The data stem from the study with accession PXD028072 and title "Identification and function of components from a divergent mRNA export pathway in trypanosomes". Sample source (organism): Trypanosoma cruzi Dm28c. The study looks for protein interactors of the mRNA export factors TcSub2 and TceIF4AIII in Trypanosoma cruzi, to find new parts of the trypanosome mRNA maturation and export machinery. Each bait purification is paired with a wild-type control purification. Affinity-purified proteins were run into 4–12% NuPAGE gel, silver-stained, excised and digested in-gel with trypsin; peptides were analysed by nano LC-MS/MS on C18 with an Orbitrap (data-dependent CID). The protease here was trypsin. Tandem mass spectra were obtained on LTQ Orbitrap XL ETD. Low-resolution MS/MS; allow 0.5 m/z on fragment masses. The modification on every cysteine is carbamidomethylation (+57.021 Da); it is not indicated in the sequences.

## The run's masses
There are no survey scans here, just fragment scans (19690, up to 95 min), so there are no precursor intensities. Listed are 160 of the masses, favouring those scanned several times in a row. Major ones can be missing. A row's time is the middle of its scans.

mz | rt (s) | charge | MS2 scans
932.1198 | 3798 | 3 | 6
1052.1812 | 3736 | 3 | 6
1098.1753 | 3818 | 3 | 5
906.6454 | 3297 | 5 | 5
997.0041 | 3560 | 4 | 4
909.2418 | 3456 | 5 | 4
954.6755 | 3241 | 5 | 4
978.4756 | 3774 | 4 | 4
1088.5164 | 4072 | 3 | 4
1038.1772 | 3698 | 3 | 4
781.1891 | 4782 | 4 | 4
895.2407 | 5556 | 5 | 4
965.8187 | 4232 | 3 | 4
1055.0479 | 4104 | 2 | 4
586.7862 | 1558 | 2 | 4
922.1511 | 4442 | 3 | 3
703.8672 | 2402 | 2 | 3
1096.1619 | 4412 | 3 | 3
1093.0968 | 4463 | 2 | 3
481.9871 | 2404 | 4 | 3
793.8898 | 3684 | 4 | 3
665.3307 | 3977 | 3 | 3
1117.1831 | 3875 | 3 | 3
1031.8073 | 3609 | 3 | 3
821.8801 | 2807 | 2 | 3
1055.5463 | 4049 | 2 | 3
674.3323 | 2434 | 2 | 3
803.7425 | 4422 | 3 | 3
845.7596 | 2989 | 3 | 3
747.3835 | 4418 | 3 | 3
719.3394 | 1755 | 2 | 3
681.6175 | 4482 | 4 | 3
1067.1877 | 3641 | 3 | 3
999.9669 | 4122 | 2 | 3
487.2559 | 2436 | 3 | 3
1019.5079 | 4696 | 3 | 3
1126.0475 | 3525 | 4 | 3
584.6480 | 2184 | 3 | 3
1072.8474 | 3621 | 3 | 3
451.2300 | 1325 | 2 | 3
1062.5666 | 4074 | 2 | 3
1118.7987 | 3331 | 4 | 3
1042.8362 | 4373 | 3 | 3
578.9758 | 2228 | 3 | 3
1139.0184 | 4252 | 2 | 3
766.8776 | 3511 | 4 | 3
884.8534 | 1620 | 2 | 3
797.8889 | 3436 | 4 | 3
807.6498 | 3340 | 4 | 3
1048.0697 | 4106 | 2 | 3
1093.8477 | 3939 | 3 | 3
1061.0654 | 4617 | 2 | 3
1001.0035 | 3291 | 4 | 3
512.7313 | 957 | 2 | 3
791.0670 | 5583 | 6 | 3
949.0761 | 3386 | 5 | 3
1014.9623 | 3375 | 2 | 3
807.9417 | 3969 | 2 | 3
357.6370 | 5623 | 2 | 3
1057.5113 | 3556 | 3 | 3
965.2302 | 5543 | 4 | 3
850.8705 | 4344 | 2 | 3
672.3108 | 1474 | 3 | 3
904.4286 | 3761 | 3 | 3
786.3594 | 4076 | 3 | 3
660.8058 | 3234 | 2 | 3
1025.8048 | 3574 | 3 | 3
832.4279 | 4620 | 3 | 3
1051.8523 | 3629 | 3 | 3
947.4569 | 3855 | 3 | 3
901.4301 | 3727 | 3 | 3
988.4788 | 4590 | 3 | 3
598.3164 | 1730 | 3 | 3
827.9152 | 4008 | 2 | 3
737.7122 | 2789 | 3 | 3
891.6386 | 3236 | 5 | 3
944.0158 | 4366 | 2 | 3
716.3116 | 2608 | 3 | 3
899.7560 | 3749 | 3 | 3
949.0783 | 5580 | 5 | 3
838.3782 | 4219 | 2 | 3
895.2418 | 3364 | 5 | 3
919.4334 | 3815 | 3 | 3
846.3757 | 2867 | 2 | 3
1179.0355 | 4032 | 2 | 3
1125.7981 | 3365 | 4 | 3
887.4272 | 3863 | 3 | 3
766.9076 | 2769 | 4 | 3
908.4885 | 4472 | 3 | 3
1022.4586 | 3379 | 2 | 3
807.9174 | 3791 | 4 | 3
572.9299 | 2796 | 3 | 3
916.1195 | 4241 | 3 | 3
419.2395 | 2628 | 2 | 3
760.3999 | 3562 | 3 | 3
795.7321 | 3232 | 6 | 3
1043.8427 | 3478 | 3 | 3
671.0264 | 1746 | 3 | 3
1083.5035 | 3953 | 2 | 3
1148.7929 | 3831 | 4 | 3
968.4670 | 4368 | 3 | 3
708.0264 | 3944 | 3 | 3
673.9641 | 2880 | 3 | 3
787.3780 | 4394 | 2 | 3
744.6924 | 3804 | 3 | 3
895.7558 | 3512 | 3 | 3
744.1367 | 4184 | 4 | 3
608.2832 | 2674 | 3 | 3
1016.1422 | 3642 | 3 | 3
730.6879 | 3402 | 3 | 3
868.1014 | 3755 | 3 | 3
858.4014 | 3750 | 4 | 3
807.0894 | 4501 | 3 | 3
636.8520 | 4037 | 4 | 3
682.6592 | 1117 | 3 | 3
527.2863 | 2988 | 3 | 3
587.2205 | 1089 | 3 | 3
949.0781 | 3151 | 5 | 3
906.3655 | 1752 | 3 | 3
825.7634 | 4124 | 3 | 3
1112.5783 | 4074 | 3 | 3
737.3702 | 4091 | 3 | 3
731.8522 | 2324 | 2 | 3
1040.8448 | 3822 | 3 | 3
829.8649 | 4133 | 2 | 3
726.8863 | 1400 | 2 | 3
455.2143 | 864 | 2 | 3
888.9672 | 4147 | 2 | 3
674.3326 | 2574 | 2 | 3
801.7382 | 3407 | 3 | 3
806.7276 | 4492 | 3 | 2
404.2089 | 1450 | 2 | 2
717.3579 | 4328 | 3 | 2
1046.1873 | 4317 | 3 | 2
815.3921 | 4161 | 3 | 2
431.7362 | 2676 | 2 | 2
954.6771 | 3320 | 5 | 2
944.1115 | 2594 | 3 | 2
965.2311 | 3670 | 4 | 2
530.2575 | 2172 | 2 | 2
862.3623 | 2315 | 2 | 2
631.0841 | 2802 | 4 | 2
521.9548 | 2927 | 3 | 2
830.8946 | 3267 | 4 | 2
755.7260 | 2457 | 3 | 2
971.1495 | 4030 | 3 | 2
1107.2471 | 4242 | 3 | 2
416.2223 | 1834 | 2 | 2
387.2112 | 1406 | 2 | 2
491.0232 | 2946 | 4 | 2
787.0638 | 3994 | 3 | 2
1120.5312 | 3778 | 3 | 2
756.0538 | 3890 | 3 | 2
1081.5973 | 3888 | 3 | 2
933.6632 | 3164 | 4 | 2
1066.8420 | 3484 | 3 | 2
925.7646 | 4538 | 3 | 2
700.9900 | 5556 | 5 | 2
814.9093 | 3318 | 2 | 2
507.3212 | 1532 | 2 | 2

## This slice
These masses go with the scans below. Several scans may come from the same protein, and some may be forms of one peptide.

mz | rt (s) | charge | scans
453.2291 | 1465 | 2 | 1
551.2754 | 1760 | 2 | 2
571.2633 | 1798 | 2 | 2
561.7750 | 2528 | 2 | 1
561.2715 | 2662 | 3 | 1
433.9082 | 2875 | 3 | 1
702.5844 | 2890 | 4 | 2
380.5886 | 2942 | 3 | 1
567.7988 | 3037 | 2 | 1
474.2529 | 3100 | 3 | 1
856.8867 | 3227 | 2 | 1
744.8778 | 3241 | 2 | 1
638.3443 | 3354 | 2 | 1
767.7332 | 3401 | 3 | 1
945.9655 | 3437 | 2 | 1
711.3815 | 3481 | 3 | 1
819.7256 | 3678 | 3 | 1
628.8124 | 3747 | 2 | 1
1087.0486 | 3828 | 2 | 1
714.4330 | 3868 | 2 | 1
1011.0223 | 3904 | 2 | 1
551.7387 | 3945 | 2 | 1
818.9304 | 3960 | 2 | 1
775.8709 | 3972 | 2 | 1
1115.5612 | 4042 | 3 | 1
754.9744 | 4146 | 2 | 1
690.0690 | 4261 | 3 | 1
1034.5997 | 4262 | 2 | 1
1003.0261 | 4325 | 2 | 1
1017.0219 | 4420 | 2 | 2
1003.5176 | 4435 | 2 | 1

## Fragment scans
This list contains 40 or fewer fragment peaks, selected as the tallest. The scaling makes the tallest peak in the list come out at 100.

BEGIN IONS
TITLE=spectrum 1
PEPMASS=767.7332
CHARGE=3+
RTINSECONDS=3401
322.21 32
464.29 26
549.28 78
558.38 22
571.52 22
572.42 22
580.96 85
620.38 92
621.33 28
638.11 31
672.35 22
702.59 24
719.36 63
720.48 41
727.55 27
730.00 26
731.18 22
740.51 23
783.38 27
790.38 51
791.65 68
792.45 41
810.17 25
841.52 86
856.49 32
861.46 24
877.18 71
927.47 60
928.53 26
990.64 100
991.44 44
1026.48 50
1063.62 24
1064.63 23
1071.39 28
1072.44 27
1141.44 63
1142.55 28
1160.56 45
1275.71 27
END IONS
Peak identities: 322.21: y2 +FR; 549.28: y4 +NL; 620.38: y5 +A; 719.36: y6 +V; 790.38: y7 +A; 861.46: y8 +A; 1063.62: y10 +SD; 1160.56: y11 +P; 580.96: y11(2+); 1275.71: y12 +D; 638.11: y12(2+); 856.49: b9; 927.47: b10 +A; 464.29: b10(2+); 1026.48: b11 +V; 1141.44: b12 +D; 571.52: b12(2+); 791.65: b17(2+); 841.52: b18(2+) +V; 877.18: b19(2+) +A; 990.64: b21(2+) +NL; 783.38: b17-NH3(2+) or b17-H2O(2+); 621.33: y5 13C; 928.53: b10 13C; 1142.55: b12 13C
Peptide: KGVANVSEAAVDPSDAAVANLFR (confidence 0.99)
From: Uncharacterized protein (TCDM_02039, V5DPB1)

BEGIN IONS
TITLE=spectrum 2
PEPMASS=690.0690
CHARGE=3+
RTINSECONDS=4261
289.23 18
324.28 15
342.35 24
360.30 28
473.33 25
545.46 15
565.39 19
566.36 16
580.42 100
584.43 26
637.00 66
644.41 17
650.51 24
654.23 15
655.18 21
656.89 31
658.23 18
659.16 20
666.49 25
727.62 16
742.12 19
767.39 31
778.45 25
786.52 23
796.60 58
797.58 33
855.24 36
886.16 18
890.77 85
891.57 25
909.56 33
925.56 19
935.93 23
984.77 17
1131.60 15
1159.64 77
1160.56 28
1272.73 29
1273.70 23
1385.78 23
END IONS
Peak identities: 289.23: y3 +GGR; 360.30: y4 +A; 473.33: y5 +I; 796.60: y8 +LPL; 909.56: y9 +L; 650.51: y13(2+); 886.16: y19(2+); 935.93: y20(2+) +V; 584.43: b7; 925.56: b11; 1159.64: b13 +YA; 580.42: b13(2+); 1272.73: b14 +L; 637.00: b14(2+); 1385.78: b15 +L; 742.12: b16(2+) +P; 855.24: b18(2+) +LI; 890.77: b19(2+) +A; 666.49: y7-NH3; 778.45: y16(2+) or y8-H2O; 797.58: y8 13C; 1160.56: b13 13C; 1273.70: b14 13C
Peptide: VVVSGAAGQVGYALLPLIAGGR (confidence 0.99)
From: Malate dehydrogenase (TCDM_07857, V5BI57)

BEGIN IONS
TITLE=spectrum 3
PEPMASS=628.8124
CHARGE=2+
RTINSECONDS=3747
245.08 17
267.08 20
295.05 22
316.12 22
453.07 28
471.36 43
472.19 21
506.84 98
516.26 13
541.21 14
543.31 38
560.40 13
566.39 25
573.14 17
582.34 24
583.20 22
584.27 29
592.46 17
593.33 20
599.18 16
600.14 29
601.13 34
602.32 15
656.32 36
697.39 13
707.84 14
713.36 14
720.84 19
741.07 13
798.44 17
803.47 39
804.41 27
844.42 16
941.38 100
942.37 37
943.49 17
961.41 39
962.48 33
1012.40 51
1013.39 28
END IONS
Peak identities: 453.07: y3 +YDR; 566.39: y4 +L; 697.39: y5 +M; 844.42: y6 +F; 941.38: y7 +P; 471.36: y7(2+); 1012.40: y8 +A; 506.84: y8(2+); 245.08: b2 +LM; 316.12: b3 +A; 804.41: b7; 942.37: y7 13C; 1013.39: y8 13C
Peptide: LMAPFMLYDR (confidence 0.99)
From: Tripartite attachment complex protein 102 (C3747_83g60, A0A2V2WKC7)

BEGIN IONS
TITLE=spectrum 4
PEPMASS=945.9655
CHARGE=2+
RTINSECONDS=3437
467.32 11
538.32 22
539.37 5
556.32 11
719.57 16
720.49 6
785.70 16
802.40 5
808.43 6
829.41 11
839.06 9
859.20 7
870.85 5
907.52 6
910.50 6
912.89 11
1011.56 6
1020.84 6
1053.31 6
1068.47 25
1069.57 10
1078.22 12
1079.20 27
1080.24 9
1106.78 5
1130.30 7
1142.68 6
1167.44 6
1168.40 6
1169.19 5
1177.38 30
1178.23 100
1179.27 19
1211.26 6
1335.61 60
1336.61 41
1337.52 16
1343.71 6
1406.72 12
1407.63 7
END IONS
Peak identities: 910.50: y7; 1011.56: y8 +T; 1068.47: y9 +G; 1167.44: y10 +V; 1335.61: y12 +PA; 1406.72: y13 +A; 556.32: b7; 467.32: b6-H2O; 538.32: b7-H2O; 539.37: b7-H2O 13C; 1069.57: y9 13C; 1336.61: y12 13C; 1407.63: y13 13C
Peptide: GLAATAAPAVGTAEWDDFK (confidence 0.90)
From: Uncharacterized protein (TCDM_02039, V5DPB1)

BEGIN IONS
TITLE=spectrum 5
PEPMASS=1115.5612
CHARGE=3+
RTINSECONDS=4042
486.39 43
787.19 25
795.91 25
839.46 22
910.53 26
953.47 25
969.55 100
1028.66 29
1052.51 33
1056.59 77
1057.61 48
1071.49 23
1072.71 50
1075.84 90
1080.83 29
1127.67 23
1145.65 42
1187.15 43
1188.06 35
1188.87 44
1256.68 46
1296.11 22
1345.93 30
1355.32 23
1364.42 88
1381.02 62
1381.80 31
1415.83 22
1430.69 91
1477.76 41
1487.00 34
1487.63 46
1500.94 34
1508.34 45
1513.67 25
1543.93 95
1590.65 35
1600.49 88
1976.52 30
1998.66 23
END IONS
Peak identities: 486.39: y4; 969.55: y9; 1056.59: y10 +S; 1127.67: y11 +A; 1256.68: y12 +E; 1188.87: b23(2+); 1381.02: b27(2+); 1487.00: b29(2+) +VL; 1477.76: b29-H2O(2+); 1590.65: b31-H2O(2+); 1513.67: y29-NH3(2+) or y29-H2O(2+); 1057.61: y10 13C
Peptide: VTTMGEPQEVAFDAIQQGGEEASGQQAVLILK (confidence 0.60)
From: a variant or close relative of Tripartite attachment complex protein 102 (C3747_83g60, A0A2V2WKC7), if the peptide is right

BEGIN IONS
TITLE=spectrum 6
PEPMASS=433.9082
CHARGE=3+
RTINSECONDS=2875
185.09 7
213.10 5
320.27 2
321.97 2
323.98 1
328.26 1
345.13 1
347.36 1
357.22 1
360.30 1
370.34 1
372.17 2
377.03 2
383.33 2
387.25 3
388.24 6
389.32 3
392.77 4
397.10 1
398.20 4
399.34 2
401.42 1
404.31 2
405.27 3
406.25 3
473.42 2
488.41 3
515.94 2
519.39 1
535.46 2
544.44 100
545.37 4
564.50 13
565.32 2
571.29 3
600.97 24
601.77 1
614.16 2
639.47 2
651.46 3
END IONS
Peak identities: 488.41: y4; 544.44: y9(2+); 600.97: y10(2+) +L; 213.10: b2 +VL; 185.09: a2
Peptide: VLGYHEIPFPK (confidence 0.40)
From: ABC transporter (TCDM_05370, V5DFD4), if the peptide is right

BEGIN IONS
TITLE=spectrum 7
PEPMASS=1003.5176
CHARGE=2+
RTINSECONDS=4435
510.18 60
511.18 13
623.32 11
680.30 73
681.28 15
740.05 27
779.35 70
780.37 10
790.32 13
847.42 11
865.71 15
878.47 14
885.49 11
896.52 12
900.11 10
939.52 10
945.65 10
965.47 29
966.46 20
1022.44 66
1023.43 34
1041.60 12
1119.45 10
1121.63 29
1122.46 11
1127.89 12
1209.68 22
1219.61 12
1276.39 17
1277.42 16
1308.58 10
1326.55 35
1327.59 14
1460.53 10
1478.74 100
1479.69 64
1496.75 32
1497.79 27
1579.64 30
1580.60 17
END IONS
Peak identities: 510.18: y4; 623.32: y5 +I; 680.30: y6 +G; 779.35: y7 +V; 878.47: y8 +V; 965.47: y9 +S; 1022.44: y10 +G; 1121.63: y11 +V; 1478.74: y14 +PEM; 740.05: y14(2+); 1579.64: y15 +T; 790.32: y15(2+); 847.42: y16(2+) +I; 896.52: y17(2+) +V; 885.49: b8; 1041.60: b10 +VG; 1326.55: b13 +SVV; 1496.75: b15 +GI; 1308.58: b13-H2O; 511.18: y4 13C; 681.28: y6 13C; 780.37: y7 13C; 1023.43: y10 13C; 1122.46: y11 13C; 1327.59: b13 13C; 1479.69: y14 13C; 1497.79: b15 13C; 1580.60: y15 13C
Peptide: DVVITPEMVGSVVGIYN(deam)GR (confidence 0.90)
From: Putative 40S ribosomal protein S15 (Tcc2i18.5, Q8ST48)

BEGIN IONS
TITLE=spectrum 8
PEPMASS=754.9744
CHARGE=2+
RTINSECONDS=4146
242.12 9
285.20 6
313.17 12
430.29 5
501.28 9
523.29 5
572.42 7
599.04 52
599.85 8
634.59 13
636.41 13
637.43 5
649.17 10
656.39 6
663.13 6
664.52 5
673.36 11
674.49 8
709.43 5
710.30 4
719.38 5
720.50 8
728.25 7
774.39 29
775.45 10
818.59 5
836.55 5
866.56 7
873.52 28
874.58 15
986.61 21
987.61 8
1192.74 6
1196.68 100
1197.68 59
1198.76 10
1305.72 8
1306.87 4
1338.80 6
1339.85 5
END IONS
Peak identities: 430.29: y4; 501.28: y5 +A; 572.42: y6 +A; 673.36: y7 +T; 774.39: y8 +T; 873.52: y9 +V; 986.61: y10 +L; 1196.68: y12 +PI; 599.04: y12(2+); 634.59: y13(2+) +A; 1338.80: y14 +A; 242.12: b3 +VAA; 313.17: b4 +A; 523.29: b6 +PI; 636.41: b7 +L; 836.55: b9 +VT; 1192.74: b13; 1305.72: b14 +L; 656.39: y7-NH3; 818.59: b9-H2O; 285.20: a4; 637.43: b7 13C; 775.45: y8 13C; 874.58: y9 13C; 987.61: y10 13C; 1197.68: y12 13C; 1306.87: b14 13C; 1339.85: y14 13C
Peptide: VAAAPILVTTAALLGK (confidence 0.99)
From: RNA helicase (TCDM_00884, V5BRB4)

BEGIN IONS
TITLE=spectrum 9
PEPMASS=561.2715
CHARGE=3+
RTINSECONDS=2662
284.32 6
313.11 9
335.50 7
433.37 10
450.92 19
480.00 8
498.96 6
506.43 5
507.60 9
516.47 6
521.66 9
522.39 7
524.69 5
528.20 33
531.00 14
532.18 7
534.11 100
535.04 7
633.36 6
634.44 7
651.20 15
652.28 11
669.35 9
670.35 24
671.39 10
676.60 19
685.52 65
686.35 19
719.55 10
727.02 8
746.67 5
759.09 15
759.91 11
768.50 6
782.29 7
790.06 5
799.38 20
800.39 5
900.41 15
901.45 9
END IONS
Peak identities: no ion series assigned
Peptide: none found

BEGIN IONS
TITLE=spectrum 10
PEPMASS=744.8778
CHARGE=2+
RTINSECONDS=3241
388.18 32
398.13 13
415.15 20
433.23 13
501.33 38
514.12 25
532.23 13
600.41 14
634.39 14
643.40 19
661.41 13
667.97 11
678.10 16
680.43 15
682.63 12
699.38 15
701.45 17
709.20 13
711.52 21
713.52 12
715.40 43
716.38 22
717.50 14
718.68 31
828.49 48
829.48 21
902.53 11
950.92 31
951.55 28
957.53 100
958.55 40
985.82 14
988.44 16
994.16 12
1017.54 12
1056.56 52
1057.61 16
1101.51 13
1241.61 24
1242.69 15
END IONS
Peak identities: 388.18: y3 +VNR; 501.33: y4 +L; 600.41: y5 +V; 715.40: y6 +D; 828.49: y7 +L; 957.53: y8 +E; 1056.56: y9 +V; 1241.61: y12 +GGA; 701.45: y13(2+) +C; 433.23: b5; 532.23: b6 +V; 988.44: b10; 1101.51: b11 +L; 415.15: b5-H2O; 514.12: b6-H2O; 716.38: y6 13C; 829.48: y7 13C; 958.55: y8 13C; 1057.61: y9 13C; 1242.69: y12 13C
Peptide: SCGGAVELDVLVNR (confidence 0.99)
From: Uncharacterized protein (TCDM_02039, V5DPB1)

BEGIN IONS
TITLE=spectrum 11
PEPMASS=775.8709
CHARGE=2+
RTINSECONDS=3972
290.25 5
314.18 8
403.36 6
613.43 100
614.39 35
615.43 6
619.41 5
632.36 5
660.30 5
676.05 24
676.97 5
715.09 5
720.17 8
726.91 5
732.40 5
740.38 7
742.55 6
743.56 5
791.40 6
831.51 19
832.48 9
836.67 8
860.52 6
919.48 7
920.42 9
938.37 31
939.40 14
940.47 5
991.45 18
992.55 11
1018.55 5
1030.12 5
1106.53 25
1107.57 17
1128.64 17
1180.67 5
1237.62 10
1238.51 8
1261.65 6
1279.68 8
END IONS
Peak identities: 290.25: y2 +DR; 403.36: y3 +L; 613.43: y5 +PL; 831.51: y7 +AF; 991.45: y8 +C; 1106.53: y9 +D; 1237.62: y10 +M; 619.41: y10(2+); 676.05: y11(2+) +L; 740.38: y12(2+) +E; 314.18: b3 +AEL; 720.17: b6 +MDC; 791.40: b7 +A; 938.37: b8 +F; 1261.65: b11 +PLL; 742.55: y6-H2O; 920.42: b8-H2O; 614.39: y5 13C; 832.48: y7 13C; 939.40: b8 13C; 992.55: y8 13C; 1107.57: y9 13C; 1238.51: y10 13C
Peptide: AELMDCAFPLLDR (confidence 0.99)
From: Malate dehydrogenase (TCDM_07857, V5BI57)

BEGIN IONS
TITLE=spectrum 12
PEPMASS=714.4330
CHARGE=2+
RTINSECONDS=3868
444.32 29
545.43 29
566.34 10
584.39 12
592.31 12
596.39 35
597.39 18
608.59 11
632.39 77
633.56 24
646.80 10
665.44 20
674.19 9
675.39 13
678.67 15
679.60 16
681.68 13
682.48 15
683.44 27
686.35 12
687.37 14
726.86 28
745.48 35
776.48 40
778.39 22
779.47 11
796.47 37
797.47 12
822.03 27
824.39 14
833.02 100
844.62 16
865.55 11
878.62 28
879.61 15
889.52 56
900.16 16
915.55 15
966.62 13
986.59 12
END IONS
Peak identities: 444.32: y4; 545.43: y5 +T; 632.39: y6 +S; 745.48: y7 +L; 844.62: y8 +V; 915.55: y9 +A; 986.59: y10 +A; 584.39: b7; 683.44: b8 +V; 796.47: b9 +L; 566.34: b7-H2O; 665.44: b8-H2O; 865.55: b10-H2O; 966.62: b11-H2O; 633.56: y6 13C; 797.47: b9 13C
Peptide: AVASLAAVLSTGIVR (confidence 0.99)
From: Tripartite attachment complex protein 102 (C3747_83g60, A0A2V2WKC7)

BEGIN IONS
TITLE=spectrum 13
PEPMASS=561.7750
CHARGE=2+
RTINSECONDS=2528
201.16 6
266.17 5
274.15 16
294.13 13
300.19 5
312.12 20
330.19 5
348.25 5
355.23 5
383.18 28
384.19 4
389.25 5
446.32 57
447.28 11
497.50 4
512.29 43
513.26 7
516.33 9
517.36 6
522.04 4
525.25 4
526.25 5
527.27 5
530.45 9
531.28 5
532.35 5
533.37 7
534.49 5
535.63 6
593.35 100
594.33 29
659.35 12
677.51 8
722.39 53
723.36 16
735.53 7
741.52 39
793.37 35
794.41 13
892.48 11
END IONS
Peak identities: 274.15: y2 +VR; 389.25: y3 +D; 446.32: y4 +G; 593.35: y5 +F; 722.39: y6 +E; 793.37: y7 +A; 892.48: y8 +V; 497.50: y9(2+) +T; 330.19: b3 +ETV; 530.45: b5 +AE; 677.51: b6 +F; 312.12: b3-H2O; 383.18: b4-H2O; 512.29: b5-H2O; 659.35: b6-H2O; 384.19: b4-H2O 13C; 447.28: y4 13C; 513.26: b5-H2O 13C; 594.33: y5 13C; 723.36: y6 13C; 794.41: y7 13C
Peptide: ETVAEFGDVR (confidence 0.99)
From: Uncharacterized protein (TCDM_02039, V5DPB1)

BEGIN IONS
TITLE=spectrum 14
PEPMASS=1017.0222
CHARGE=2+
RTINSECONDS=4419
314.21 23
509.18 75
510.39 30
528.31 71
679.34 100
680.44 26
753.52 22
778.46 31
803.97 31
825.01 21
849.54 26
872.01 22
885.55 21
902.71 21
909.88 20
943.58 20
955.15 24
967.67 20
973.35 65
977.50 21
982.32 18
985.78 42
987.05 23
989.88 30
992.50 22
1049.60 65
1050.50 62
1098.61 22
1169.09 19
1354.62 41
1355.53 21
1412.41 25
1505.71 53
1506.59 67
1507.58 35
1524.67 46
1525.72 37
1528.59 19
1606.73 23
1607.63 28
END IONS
Against scan 7, the neutral mass is about 27.01 Da heavier. The peaks in common include that scan's b8. Shifted by that mass, divided by the ion's charge: scan 7's y9 to 992.50, y10 to 1049.60, y14 to 1505.71, y14(2+) to 753.52, y15 to 1606.73.
Peak identities: 509.18: y4; 679.34: y6 +GI; 778.46: y7 +V; 992.50: y9 +S(fo)V; 1049.60: y10 +G; 1505.71: y14; 753.52: y14(2+); 1606.73: y15 +T; 803.97: y15(2+); 909.88: y17(2+) +VI; 314.21: b3 +DVV; 528.31: b5 +IT; 885.55: b8 +PEM; 1354.62: b13; 1524.67: b15 +GI; 680.44: y6 13C; 1355.53: b13 13C; 1525.72: b15 13C; 1607.63: y15 13C
Peptide: DVVITPEMVGS(fo)VVGIYNGR (confidence 0.85)
From: Putative 40S ribosomal protein S15 (Tcc2i18.5, Q8ST48)

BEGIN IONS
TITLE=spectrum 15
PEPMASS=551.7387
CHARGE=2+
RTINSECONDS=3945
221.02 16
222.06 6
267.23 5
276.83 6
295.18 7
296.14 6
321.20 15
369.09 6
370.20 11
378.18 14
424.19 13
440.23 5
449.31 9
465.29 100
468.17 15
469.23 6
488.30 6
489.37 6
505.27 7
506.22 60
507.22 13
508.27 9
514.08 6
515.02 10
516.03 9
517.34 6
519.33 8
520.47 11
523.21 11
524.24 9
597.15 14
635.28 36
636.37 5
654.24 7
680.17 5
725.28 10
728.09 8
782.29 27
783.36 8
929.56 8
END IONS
Peak identities: 378.18: y3 +CAK; 449.31: y4 +A; 506.22: y5 +G; 635.28: y6 +E; 782.29: y7 +F; 929.56: y8 +F; 465.29: y8(2+); 321.20: b2 +(ac)-MF; 468.17: b3 +F; 597.15: b4 +E; 654.24: b5 +G; 725.28: b6 +A; 488.30: y5-H2O; 440.23: a3; 469.23: b3 13C; 507.22: y5 13C; 783.36: y7 13C
Peptide: (ac)-MFFEGACAK (confidence 0.99)
From: Malate dehydrogenase (TCDM_07857, V5BI57)

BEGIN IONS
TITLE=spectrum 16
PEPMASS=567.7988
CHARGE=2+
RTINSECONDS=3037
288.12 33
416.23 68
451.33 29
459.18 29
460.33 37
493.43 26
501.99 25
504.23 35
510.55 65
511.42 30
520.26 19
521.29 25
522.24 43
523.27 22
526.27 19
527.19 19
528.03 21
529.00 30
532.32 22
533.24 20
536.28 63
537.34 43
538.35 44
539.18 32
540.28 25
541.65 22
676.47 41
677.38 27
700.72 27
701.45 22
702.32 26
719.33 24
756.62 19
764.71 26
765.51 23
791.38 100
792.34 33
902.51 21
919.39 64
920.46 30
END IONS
Peak identities: 288.12: y2 +LR; 416.23: y3 +Q; 676.47: y5 +LF; 791.38: y6 +D; 919.39: y7 +Q; 460.33: y7(2+); 459.18: b4; 719.33: b6 +LF; 702.32: b6-NH3; 792.34: y6 13C; 920.46: y7 13C
Peptide: NTQDLFQLR (confidence 0.50) or NTQDLFQIR (confidence 0.50)
Mass alone cannot separate the I and L versions.
From: Tripartite attachment complex protein 102 (C3747_83g60, A0A2V2WKC7)

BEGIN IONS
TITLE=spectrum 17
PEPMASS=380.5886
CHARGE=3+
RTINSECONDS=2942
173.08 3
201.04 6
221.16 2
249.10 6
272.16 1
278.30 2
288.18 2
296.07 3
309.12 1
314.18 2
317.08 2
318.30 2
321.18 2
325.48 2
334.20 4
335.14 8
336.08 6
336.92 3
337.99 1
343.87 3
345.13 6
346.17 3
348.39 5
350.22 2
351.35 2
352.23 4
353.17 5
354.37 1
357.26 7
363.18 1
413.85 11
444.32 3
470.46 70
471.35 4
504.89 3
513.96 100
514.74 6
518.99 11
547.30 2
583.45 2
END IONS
Peak identities: 444.32: y4; 357.26: y6(2+) +LR; 413.85: y7(2+) +L; 470.46: y8(2+) +L; 513.96: y9(2+) +S; 314.18: b3 +ISL; 173.08: a2
Peptide: ISLLLRPLSK (confidence 0.99)
From: Tripartite attachment complex protein 102 (C3747_83g60, A0A2V2WKC7)

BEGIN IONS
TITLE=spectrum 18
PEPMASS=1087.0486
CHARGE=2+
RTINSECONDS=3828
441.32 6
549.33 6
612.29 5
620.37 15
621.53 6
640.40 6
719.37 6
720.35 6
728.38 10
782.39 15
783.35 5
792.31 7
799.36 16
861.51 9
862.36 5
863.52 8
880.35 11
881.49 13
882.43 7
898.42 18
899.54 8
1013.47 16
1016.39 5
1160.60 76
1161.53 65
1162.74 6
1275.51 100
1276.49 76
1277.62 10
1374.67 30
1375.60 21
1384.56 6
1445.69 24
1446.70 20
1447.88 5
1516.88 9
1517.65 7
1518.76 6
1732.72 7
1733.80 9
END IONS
Compared with scan 1, this peptide measures about 128.10 Da lighter. Shared peaks include scan 1's y4, y5, y6, y8, y11 and y12. Shifted by that mass: that scan's b9 to 728.38 (b8 here), b10 to 799.36 (b9 here), b11 to 898.42 (b10 here), b12 to 1013.47 (b11 here).
Peak identities: 549.33: y4; 620.37: y5 +A; 719.37: y6 +V; 861.51: y8 +AA; 1160.60: y11 +PSD; 1275.51: y12 +D; 1374.67: y13 +V; 1445.69: y14 +A; 1516.88: y15 +A; 1732.72: y17 +SE; 441.32: b5; 728.38: b8 +SEA; 799.36: b9 +A; 898.42: b10 +V; 1013.47: b11 +D; 640.40: b7-NH3; 782.39: b9-NH3; 880.35: b10-H2O; 881.49: b10-NH3; 621.53: y5 13C; 783.35: b9-NH3 13C; 862.36: y8 13C; 882.43: b10-NH3 13C; 899.54: b10 13C; 1161.53: y11 13C; 1276.49: y12 13C; 1375.60: y13 13C; 1446.70: y14 13C; 1733.80: y17 13C
Peptide: GVANVSEAAVDPSDAAVANLFR (confidence 0.90)
From: Uncharacterized protein (TCDM_02039, V5DPB1)

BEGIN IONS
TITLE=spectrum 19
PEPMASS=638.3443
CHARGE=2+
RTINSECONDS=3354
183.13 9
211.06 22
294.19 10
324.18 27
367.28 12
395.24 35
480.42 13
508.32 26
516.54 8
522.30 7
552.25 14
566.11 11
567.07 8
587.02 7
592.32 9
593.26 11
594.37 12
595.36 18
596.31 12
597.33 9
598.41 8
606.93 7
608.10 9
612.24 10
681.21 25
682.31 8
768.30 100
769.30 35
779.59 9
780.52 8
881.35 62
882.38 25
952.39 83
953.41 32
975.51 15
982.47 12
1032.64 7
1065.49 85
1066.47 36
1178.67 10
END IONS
Peak identities: 294.19: y2 +FK; 552.25: y4 +EE; 681.21: y5 +E; 768.30: y6 +S; 881.35: y7 +L; 952.39: y8 +A; 1065.49: y9 +L; 1178.67: y10 +L; 211.06: b2 +PL; 324.18: b3 +L; 395.24: b4 +A; 508.32: b5 +L; 595.36: b6 +S; 982.47: b9 +EEE; 183.13: a2; 367.28: a4; 682.31: y5 13C; 769.30: y6 13C; 882.38: y7 13C; 953.41: y8 13C; 1066.47: y9 13C
Peptide: PLLALSEEEFK (confidence 0.99)
From: Putative 40S ribosomal protein S15 (Tcc2i18.5, Q8ST48)

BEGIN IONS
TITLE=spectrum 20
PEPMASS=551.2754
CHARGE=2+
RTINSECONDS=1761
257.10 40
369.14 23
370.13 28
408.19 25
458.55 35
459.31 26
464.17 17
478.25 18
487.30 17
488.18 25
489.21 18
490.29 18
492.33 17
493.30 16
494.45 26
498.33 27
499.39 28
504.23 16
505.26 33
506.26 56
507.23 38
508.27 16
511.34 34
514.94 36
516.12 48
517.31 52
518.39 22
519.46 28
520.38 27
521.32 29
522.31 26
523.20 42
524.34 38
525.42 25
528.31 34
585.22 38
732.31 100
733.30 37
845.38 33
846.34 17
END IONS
Peak identities: 369.14: y3 +HGR; 498.33: y4 +E; 585.22: y5 +S; 732.31: y6 +F; 845.38: y7 +I; 494.45: y9(2+) +AA; 257.10: b3 +NAA; 370.13: b4 +I; 517.31: b5 +F; 464.17: b9(2+); 518.39: b5 13C; 846.34: y7 13C
Peptide: NAAIFSEHGR (confidence 0.99)
From: Malate dehydrogenase (TCDM_07857, V5BI57)

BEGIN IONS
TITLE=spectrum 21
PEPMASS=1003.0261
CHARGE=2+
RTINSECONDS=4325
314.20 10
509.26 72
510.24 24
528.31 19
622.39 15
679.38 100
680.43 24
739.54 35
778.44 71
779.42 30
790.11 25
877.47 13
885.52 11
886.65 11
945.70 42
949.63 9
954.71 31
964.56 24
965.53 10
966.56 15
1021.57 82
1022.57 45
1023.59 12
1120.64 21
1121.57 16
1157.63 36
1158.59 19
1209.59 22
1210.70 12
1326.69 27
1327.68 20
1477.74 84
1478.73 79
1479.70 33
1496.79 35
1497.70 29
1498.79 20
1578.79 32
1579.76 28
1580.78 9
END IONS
Relative to scan 7, this peptide measures about 0.98 Da lighter. Shared peaks include scan 7's b8, b13, b15 and y15(2+).
Peak identities: 509.26: y4; 622.39: y5 +I; 679.38: y6 +G; 778.44: y7 +V; 877.47: y8 +V; 964.56: y9 +S; 1021.57: y10 +G; 1120.64: y11 +V; 1477.74: y14 +PEM; 739.54: y14(2+); 1578.79: y15 +T; 790.11: y15(2+); 945.70: y18(2+) +VVI; 314.20: b3 +DVV; 528.31: b5 +IT; 885.52: b8 +PEM; 1326.69: b13; 1496.79: b15 +GI; 966.56: b9-H2O; 1209.59: b12-H2O; 680.43: y6 13C; 779.42: y7 13C; 965.53: y9 13C; 1022.57: y10 13C; 1121.57: y11 13C; 1210.70: b12-H2O 13C; 1327.68: b13 13C; 1478.73: y14 13C; 1497.70: b15 13C; 1579.76: y15 13C
Peptide: DVVITPEMVGSVVGIYNGR (confidence 0.99)
From: Putative 40S ribosomal protein S15 (Tcc2i18.5, Q8ST48)

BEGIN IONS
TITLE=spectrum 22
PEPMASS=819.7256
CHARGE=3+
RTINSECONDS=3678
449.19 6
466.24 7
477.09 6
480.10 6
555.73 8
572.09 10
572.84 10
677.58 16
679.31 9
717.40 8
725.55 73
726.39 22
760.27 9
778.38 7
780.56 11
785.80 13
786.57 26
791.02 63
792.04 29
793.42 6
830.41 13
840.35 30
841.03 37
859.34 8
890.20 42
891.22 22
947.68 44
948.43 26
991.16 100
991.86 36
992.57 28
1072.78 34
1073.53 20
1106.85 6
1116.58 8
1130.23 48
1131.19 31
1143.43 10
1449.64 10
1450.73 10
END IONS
Peak identities: 466.24: y4; 555.73: y9(2+); 1449.64: y12 +PLE; 725.55: y12(2+); 791.02: y13(2+) +M; 840.35: y14(2+) +V; 890.20: y15(2+) +V; 947.68: y16(2+) +D; 991.16: y17(2+) +S; 1072.78: y18(2+) +Y; 1130.23: y19(2+) +D; 477.09: b4; 679.31: b6 +SD; 778.38: b7 +V; 1106.85: b19(2+); 760.27: b7-H2O; 859.34: b8-H2O; 1450.73: y12 13C
Peptide: TPDYSDVVMPLEFPRDEYGVK (confidence 0.99)
From: Uncharacterized protein (TCDM_02039, V5DPB1)

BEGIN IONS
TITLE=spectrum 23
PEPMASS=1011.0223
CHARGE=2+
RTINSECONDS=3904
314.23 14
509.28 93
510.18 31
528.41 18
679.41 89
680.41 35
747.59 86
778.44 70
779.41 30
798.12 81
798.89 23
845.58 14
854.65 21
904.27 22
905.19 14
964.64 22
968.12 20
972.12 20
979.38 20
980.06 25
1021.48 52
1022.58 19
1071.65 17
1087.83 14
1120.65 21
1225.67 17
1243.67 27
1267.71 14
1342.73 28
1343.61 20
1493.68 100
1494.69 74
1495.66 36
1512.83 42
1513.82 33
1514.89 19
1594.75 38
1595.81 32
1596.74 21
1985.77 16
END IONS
Against scan 21, the neutral mass is about 15.99 Da heavier. The peaks in common include scan 21's b3, b5, y4, y6, y7, y9, y10 and y11. Moved by the same mass, divided by the ion's charge: scan 21's b13 to 1342.73, b15 to 1512.83, y14 to 1493.68, y14(2+) to 747.59, y15 to 1594.75.
Peak identities: 509.28: y4; 679.41: y6 +GI; 778.44: y7 +V; 964.64: y9 +SV; 1021.48: y10 +G; 1120.65: y11 +V; 1267.71: y12 +M(ox); 1493.68: y14 +PE; 747.59: y14(2+); 1594.75: y15 +T; 798.12: y15(2+); 854.65: y16(2+) +I; 904.27: y17(2+) +V; 314.23: b3 +DVV; 528.41: b5 +IT; 1243.67: b12; 1342.73: b13 +V; 1512.83: b15 +GI; 845.58: y16-H2O(2+); 1225.67: b12-H2O; 510.18: y4 13C; 680.41: y6 13C; 779.41: y7 13C; 1022.58: y10 13C; 1343.61: b13 13C; 1494.69: y14 13C; 1513.82: b15 13C; 1595.81: y15 13C
Peptide: DVVITPEM(ox)VGSVVGIYNGR (confidence 0.99)
From: Putative 40S ribosomal protein S15 (Tcc2i18.5, Q8ST48)

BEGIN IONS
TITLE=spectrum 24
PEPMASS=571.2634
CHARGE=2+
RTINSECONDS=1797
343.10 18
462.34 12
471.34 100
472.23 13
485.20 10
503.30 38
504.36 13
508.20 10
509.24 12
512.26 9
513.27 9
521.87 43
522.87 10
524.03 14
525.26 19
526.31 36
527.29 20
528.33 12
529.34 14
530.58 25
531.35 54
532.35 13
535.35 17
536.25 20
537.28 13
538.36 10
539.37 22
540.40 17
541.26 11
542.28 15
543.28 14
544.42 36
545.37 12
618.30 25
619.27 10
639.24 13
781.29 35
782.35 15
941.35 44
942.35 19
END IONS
Peak identities: 503.30: y5; 618.30: y6 +D; 781.29: y7 +Y; 941.35: y8 +C; 471.34: y8(2+); 521.87: y9(2+) +T; 524.03: b4; 639.24: b5 +D; 485.20: y5-H2O; 343.10: b3-H2O; 504.36: y5 13C; 619.27: y6 13C; 782.35: y7 13C; 942.35: y8 13C
Peptide: VTCYDPTTGK (confidence 0.99)
From: Tripartite attachment complex protein 102 (C3747_83g60, A0A2V2WKC7)

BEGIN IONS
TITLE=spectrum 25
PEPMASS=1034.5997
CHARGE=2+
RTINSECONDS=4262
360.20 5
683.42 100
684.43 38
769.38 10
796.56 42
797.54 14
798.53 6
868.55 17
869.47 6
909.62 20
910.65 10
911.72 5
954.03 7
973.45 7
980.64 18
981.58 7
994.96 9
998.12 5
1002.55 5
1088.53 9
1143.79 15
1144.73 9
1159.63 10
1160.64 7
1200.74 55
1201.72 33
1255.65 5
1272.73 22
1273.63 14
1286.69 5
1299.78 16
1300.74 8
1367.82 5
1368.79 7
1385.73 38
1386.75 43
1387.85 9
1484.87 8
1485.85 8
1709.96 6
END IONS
Same neutral mass as scan 2, at another charge and at about the same time. Recurring here: that scan's b13, b14, b15, y4, y8 and y9.
Peak identities: 360.20: y4; 683.42: y7 +PLI; 796.56: y8 +L; 909.62: y9 +L; 980.64: y10 +A; 1143.79: y11 +Y; 1200.74: y12 +G; 1299.78: y13 +V; 1484.87: y15 +GQ; 769.38: b9; 868.55: b10 +V; 1088.53: b12 +GY; 1159.63: b13 +A; 1272.73: b14 +L; 1385.73: b15 +L; 1255.65: b14-NH3; 1367.82: b15-H2O; 1368.79: b15-NH3; 684.43: y7 13C; 797.54: y8 13C; 869.47: b10 13C; 910.65: y9 13C; 981.58: y10 13C; 1144.73: y11 13C; 1160.64: b13 13C; 1201.72: y12 13C; 1273.63: b14 13C; 1300.74: y13 13C; 1485.85: y15 13C
Peptide: VVVSGAAGQVGYALLPLIAGGR (confidence 0.90)
From: Malate dehydrogenase (TCDM_07857, V5BI57)

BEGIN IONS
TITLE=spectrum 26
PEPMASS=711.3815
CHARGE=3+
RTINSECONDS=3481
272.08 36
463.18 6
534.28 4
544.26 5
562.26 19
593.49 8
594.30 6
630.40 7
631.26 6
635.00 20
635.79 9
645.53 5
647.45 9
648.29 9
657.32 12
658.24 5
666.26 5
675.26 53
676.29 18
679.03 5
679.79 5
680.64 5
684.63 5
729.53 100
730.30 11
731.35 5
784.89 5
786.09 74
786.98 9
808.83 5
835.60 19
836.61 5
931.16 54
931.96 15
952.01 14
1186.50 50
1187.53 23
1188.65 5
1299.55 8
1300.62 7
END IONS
Peak identities: 272.08: y2 +PR; 680.64: y12(2+); 729.53: y13(2+) +P; 786.09: y14(2+) +L; 835.60: y15(2+) +V; 463.18: b4; 562.26: b5 +V; 675.26: b6 +L; 931.16: b17(2+); 544.26: b5-H2O; 657.32: b6-H2O; 534.28: a5; 647.45: a6; 658.24: b6-H2O 13C; 676.29: b6 13C
Peptide: FSDLVLPPFNPPPRPADPR (confidence 0.90)
From: Uncharacterized protein (TCDM_02039, V5DPB1)

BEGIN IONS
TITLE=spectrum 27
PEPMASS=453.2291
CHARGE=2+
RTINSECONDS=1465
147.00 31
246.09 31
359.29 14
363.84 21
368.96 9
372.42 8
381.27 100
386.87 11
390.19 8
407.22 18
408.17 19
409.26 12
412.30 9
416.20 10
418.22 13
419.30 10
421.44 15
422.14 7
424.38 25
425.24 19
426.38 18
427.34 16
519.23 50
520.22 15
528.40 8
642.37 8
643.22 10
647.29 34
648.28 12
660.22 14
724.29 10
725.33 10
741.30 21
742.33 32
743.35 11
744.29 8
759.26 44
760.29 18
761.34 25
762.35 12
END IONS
Peak identities: 147.00: y1 +K; 246.09: y2 +V; 359.29: y3 +L; 519.23: y4 +C; 647.29: y5 +Q; 761.34: y6 +N; 381.27: y6(2+); 660.22: b6; 759.26: b7 +V; 642.37: b6-H2O; 643.22: b6-NH3; 741.30: b7-H2O; 520.22: y4 13C; 648.28: y5 13C; 760.29: b7 13C; 762.35: y6 13C
Peptide: GSNQCLVK (confidence 0.99)
From: Putative cysteine peptidase (C4B63_202g27, A0A2V2UR75)

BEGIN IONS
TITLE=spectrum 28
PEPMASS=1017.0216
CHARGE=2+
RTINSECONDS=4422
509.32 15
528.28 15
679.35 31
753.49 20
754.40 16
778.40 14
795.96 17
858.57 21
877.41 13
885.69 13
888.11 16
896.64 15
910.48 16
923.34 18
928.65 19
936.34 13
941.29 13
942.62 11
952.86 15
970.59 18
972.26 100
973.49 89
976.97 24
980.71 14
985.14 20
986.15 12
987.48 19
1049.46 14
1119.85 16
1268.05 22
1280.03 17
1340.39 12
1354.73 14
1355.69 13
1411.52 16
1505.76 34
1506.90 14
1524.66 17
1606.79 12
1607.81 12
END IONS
Same precursor as scan 14 and at about the same time. The peaks in common include scan 14's b15, y4, y6, y7, y10, y14, y14(2+) and y15.
Peak identities: 509.32: y4; 679.35: y6 +GI; 778.40: y7 +V; 877.41: y8 +V; 1049.46: y10 +GS(fo); 1505.76: y14; 753.49: y14(2+); 1606.79: y15 +T; 528.28: b5; 754.40: b7 +PE; 1354.73: b13; 1524.66: b15 +GI; 1355.69: b13 13C; 1506.90: y14 13C; 1607.81: y15 13C
Peptide: DVVITPEMVGS(fo)VVGIYNGR (confidence 0.85)
From: Putative 40S ribosomal protein S15 (Tcc2i18.5, Q8ST48)

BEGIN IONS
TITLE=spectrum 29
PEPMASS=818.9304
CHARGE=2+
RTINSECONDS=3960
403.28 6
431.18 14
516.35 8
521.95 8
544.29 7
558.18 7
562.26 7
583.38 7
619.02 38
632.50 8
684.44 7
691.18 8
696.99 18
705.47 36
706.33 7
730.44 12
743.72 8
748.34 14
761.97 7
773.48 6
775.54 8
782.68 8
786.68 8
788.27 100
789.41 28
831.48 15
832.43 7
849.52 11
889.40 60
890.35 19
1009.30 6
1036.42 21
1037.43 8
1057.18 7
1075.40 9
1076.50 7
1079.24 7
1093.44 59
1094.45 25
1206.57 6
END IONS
Peak identities: 562.26: y4; 691.18: y5 +E; 788.27: y6 +P; 889.40: y7 +T; 1036.42: y8 +F; 1093.44: y9 +G; 632.50: y11(2+) +GL; 544.29: b5; 748.34: b7 +GF; 849.52: b8 +T; 696.99: y12-H2O(2+); 583.38: b6-H2O; 730.44: b7-H2O; 831.48: b8-H2O; 403.28: a4; 516.35: a5; 431.18: y3 or b4; 1075.40: y9-H2O or b10; 789.41: y6 13C; 890.35: y7 13C; 1037.43: y8 13C; 1094.45: y9 13C
Peptide: ILFGLGFTPEMQQR (confidence 0.99)
From: ABC transporter (TCDM_05370, V5DFD4)

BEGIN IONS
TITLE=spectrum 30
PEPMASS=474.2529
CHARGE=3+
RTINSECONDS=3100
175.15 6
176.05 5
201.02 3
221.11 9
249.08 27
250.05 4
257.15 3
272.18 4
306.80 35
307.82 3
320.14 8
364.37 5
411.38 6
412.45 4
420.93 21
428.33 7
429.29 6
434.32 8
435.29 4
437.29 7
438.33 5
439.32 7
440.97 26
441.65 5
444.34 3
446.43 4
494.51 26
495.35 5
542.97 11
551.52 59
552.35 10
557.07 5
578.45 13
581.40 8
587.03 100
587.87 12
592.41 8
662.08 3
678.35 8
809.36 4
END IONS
Peak identities: 175.15: y1 +R; 272.18: y2 +P; 428.33: y3 +R; 306.80: y5(2+) +AL; 364.37: y6(2+) +D; 420.93: y7(2+) +L; 494.51: y8(2+) +F; 551.52: y9(2+) +N; 587.03: y10(2+) +A; 249.08: b2 +(pyro)-QH; 320.14: b3 +A; 434.32: b4 +N; 581.40: b5 +F; 809.36: b7 +LD; 440.97: b8(2+) +A; 411.38: y3-NH3; 221.11: a2
Peptide: (pyro)-QHANFLDALRPR (confidence 0.99)
From: Uncharacterized protein (TCDM_02039, V5DPB1)

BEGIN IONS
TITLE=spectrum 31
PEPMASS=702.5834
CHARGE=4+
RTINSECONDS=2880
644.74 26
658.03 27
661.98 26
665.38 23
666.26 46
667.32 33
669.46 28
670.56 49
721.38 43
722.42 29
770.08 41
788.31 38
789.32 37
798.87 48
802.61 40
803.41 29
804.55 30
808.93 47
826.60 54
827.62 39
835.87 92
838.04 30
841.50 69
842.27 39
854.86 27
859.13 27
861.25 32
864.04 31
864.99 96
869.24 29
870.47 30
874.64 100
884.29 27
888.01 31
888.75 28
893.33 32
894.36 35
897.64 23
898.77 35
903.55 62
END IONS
Peak identities: no ion series assigned
Peptide: none found

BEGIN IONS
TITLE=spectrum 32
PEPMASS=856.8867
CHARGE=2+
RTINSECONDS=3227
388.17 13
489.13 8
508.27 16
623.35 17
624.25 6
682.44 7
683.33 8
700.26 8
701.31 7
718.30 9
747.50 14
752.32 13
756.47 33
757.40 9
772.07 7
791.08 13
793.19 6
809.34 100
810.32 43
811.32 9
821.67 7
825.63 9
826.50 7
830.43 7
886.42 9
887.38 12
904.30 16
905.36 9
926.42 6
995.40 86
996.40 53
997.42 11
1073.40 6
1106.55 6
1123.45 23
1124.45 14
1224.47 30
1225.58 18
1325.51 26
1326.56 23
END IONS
Peak identities: 508.27: y4; 623.35: y5 +D; 752.32: y6 +E; 809.34: y7 +G; 995.40: y8 +W; 1123.45: y9 +Q; 1224.47: y10 +T; 1325.51: y11 +T; 756.47: y12(2+) +W; 388.17: b3 +NSW; 489.13: b4 +T; 718.30: b6 +TQ; 904.30: b7 +W; 1106.55: y9-NH3; 747.50: y12-H2O(2+); 700.26: b6-H2O; 886.42: b7-H2O; 887.38: b7-NH3; 1073.40: b9-NH3; 624.25: y5 13C; 810.32: y7 13C; 905.36: b7 13C; 996.40: y8 13C; 1124.45: y9 13C; 1225.58: y10 13C; 1326.56: y11 13C
Peptide: NSWTTQWGEDGYIR (confidence 0.99)
From: Putative cysteine peptidase (C4B63_202g27, A0A2V2UR75)

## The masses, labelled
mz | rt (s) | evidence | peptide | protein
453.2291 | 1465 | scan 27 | GSNQCLVK | Putative cysteine peptidase (A0A2V2UR75)
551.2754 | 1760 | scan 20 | NAAIFSEHGR | Malate dehydrogenase (V5BI57)
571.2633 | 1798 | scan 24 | VTCYDPTTGK | Tripartite attachment complex protein 102 (A0A2V2WKC7)
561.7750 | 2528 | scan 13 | ETVAEFGDVR | Uncharacterized protein (V5DPB1)
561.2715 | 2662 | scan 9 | unlabelled | -
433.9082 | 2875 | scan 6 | VLGYHEIPFPK (only a guess) | ABC transporter (V5DFD4), if the peptide is right
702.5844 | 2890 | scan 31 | unlabelled | -
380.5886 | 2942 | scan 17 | ISLLLRPLSK | Tripartite attachment complex protein 102 (A0A2V2WKC7)
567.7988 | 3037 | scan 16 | NTQDLFQLR (I or L uncertain) | Tripartite attachment complex protein 102 (A0A2V2WKC7)
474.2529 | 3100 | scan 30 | (pyro)-QHANFLDALRPR | Uncharacterized protein (V5DPB1)
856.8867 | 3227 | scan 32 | NSWTTQWGEDGYIR | Putative cysteine peptidase (A0A2V2UR75)
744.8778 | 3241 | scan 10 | SCGGAVELDVLVNR | Uncharacterized protein (V5DPB1)
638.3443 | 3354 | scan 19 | PLLALSEEEFK | Tcc2i18.5
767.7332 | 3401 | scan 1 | KGVANVSEAAVDPSDAAVANLFR | Uncharacterized protein (V5DPB1)
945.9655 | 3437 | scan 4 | GLAATAAPAVGTAEWDDFK | Uncharacterized protein (V5DPB1)
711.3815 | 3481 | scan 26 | FSDLVLPPFNPPPRPADPR | Uncharacterized protein (V5DPB1)
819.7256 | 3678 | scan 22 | TPDYSDVVMPLEFPRDEYGVK | Uncharacterized protein (V5DPB1)
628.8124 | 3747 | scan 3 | LMAPFMLYDR | Tripartite attachment complex protein 102 (A0A2V2WKC7)
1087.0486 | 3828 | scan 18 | GVANVSEAAVDPSDAAVANLFR | Uncharacterized protein (V5DPB1)
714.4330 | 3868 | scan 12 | AVASLAAVLSTGIVR | Tripartite attachment complex protein 102 (A0A2V2WKC7)
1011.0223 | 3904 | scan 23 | DVVITPEM(ox)VGSVVGIYNGR | Tcc2i18.5
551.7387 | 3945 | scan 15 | (ac)-MFFEGACAK | Malate dehydrogenase (V5BI57)
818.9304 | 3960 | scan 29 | ILFGLGFTPEMQQR | ABC transporter (V5DFD4)
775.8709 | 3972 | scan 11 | AELMDCAFPLLDR | Malate dehydrogenase (V5BI57)
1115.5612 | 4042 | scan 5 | VTTMGEPQEVAFDAIQQGGEEASGQQAVLILK (uncertain) | a variant or close relative of Tripartite attachment complex protein 102 (A0A2V2WKC7), if the peptide is right
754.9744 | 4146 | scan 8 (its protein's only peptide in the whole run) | VAAAPILVTTAALLGK | RNA helicase (V5BRB4) (rests on one peptide)
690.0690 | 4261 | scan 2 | VVVSGAAGQVGYALLPLIAGGR | Malate dehydrogenase (V5BI57)
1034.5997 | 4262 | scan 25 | VVVSGAAGQVGYALLPLIAGGR | Malate dehydrogenase (V5BI57)
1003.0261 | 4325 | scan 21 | DVVITPEMVGSVVGIYNGR | Tcc2i18.5
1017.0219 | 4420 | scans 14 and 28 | DVVITPEMVGS(fo)VVGIYNGR | Tcc2i18.5
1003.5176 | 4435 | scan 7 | DVVITPEMVGSVVGIYN(deam)GR | Tcc2i18.5

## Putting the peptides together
- Scans 1, 4, 10, 13, 18, 22, 26 and 30: 8 peptides of Uncharacterized protein (TCDM_02039, V5DPB1). These scans cover residues 70-81, 84-102, 270-290, 307-320, 328-337, 477-499 and 525-543 of its 646 residues.
- Scans 2, 11, 15, 20 and 25: 4 peptides of Malate dehydrogenase (TCDM_07857, V5BI57). These scans cover residues 1-31, 58-70 and 108-117 of its 332 residues.
- Scans 3, 12, 16, 17 and 24: 5 peptides of Tripartite attachment complex protein 102 (C3747_83g60, A0A2V2WKC7). These scans cover residues 50-59, 157-171, 211-219, 299-308 and 1291-1300 of its 1300 residues. Scan 5 may belong here too.
- Scans 7, 14, 19, 21, 23 and 28: 2 peptides of Putative 40S ribosomal protein S15 (Tcc2i18.5, Q8ST48). These scans cover residues 31-41 and 89-107 of its 152 residues.
- Scans 27 and 32: 2 peptides of Putative cysteine peptidase (C4B63_202g27, A0A2V2UR75). These scans cover residues 304-317 and 321-328 of its 467 residues.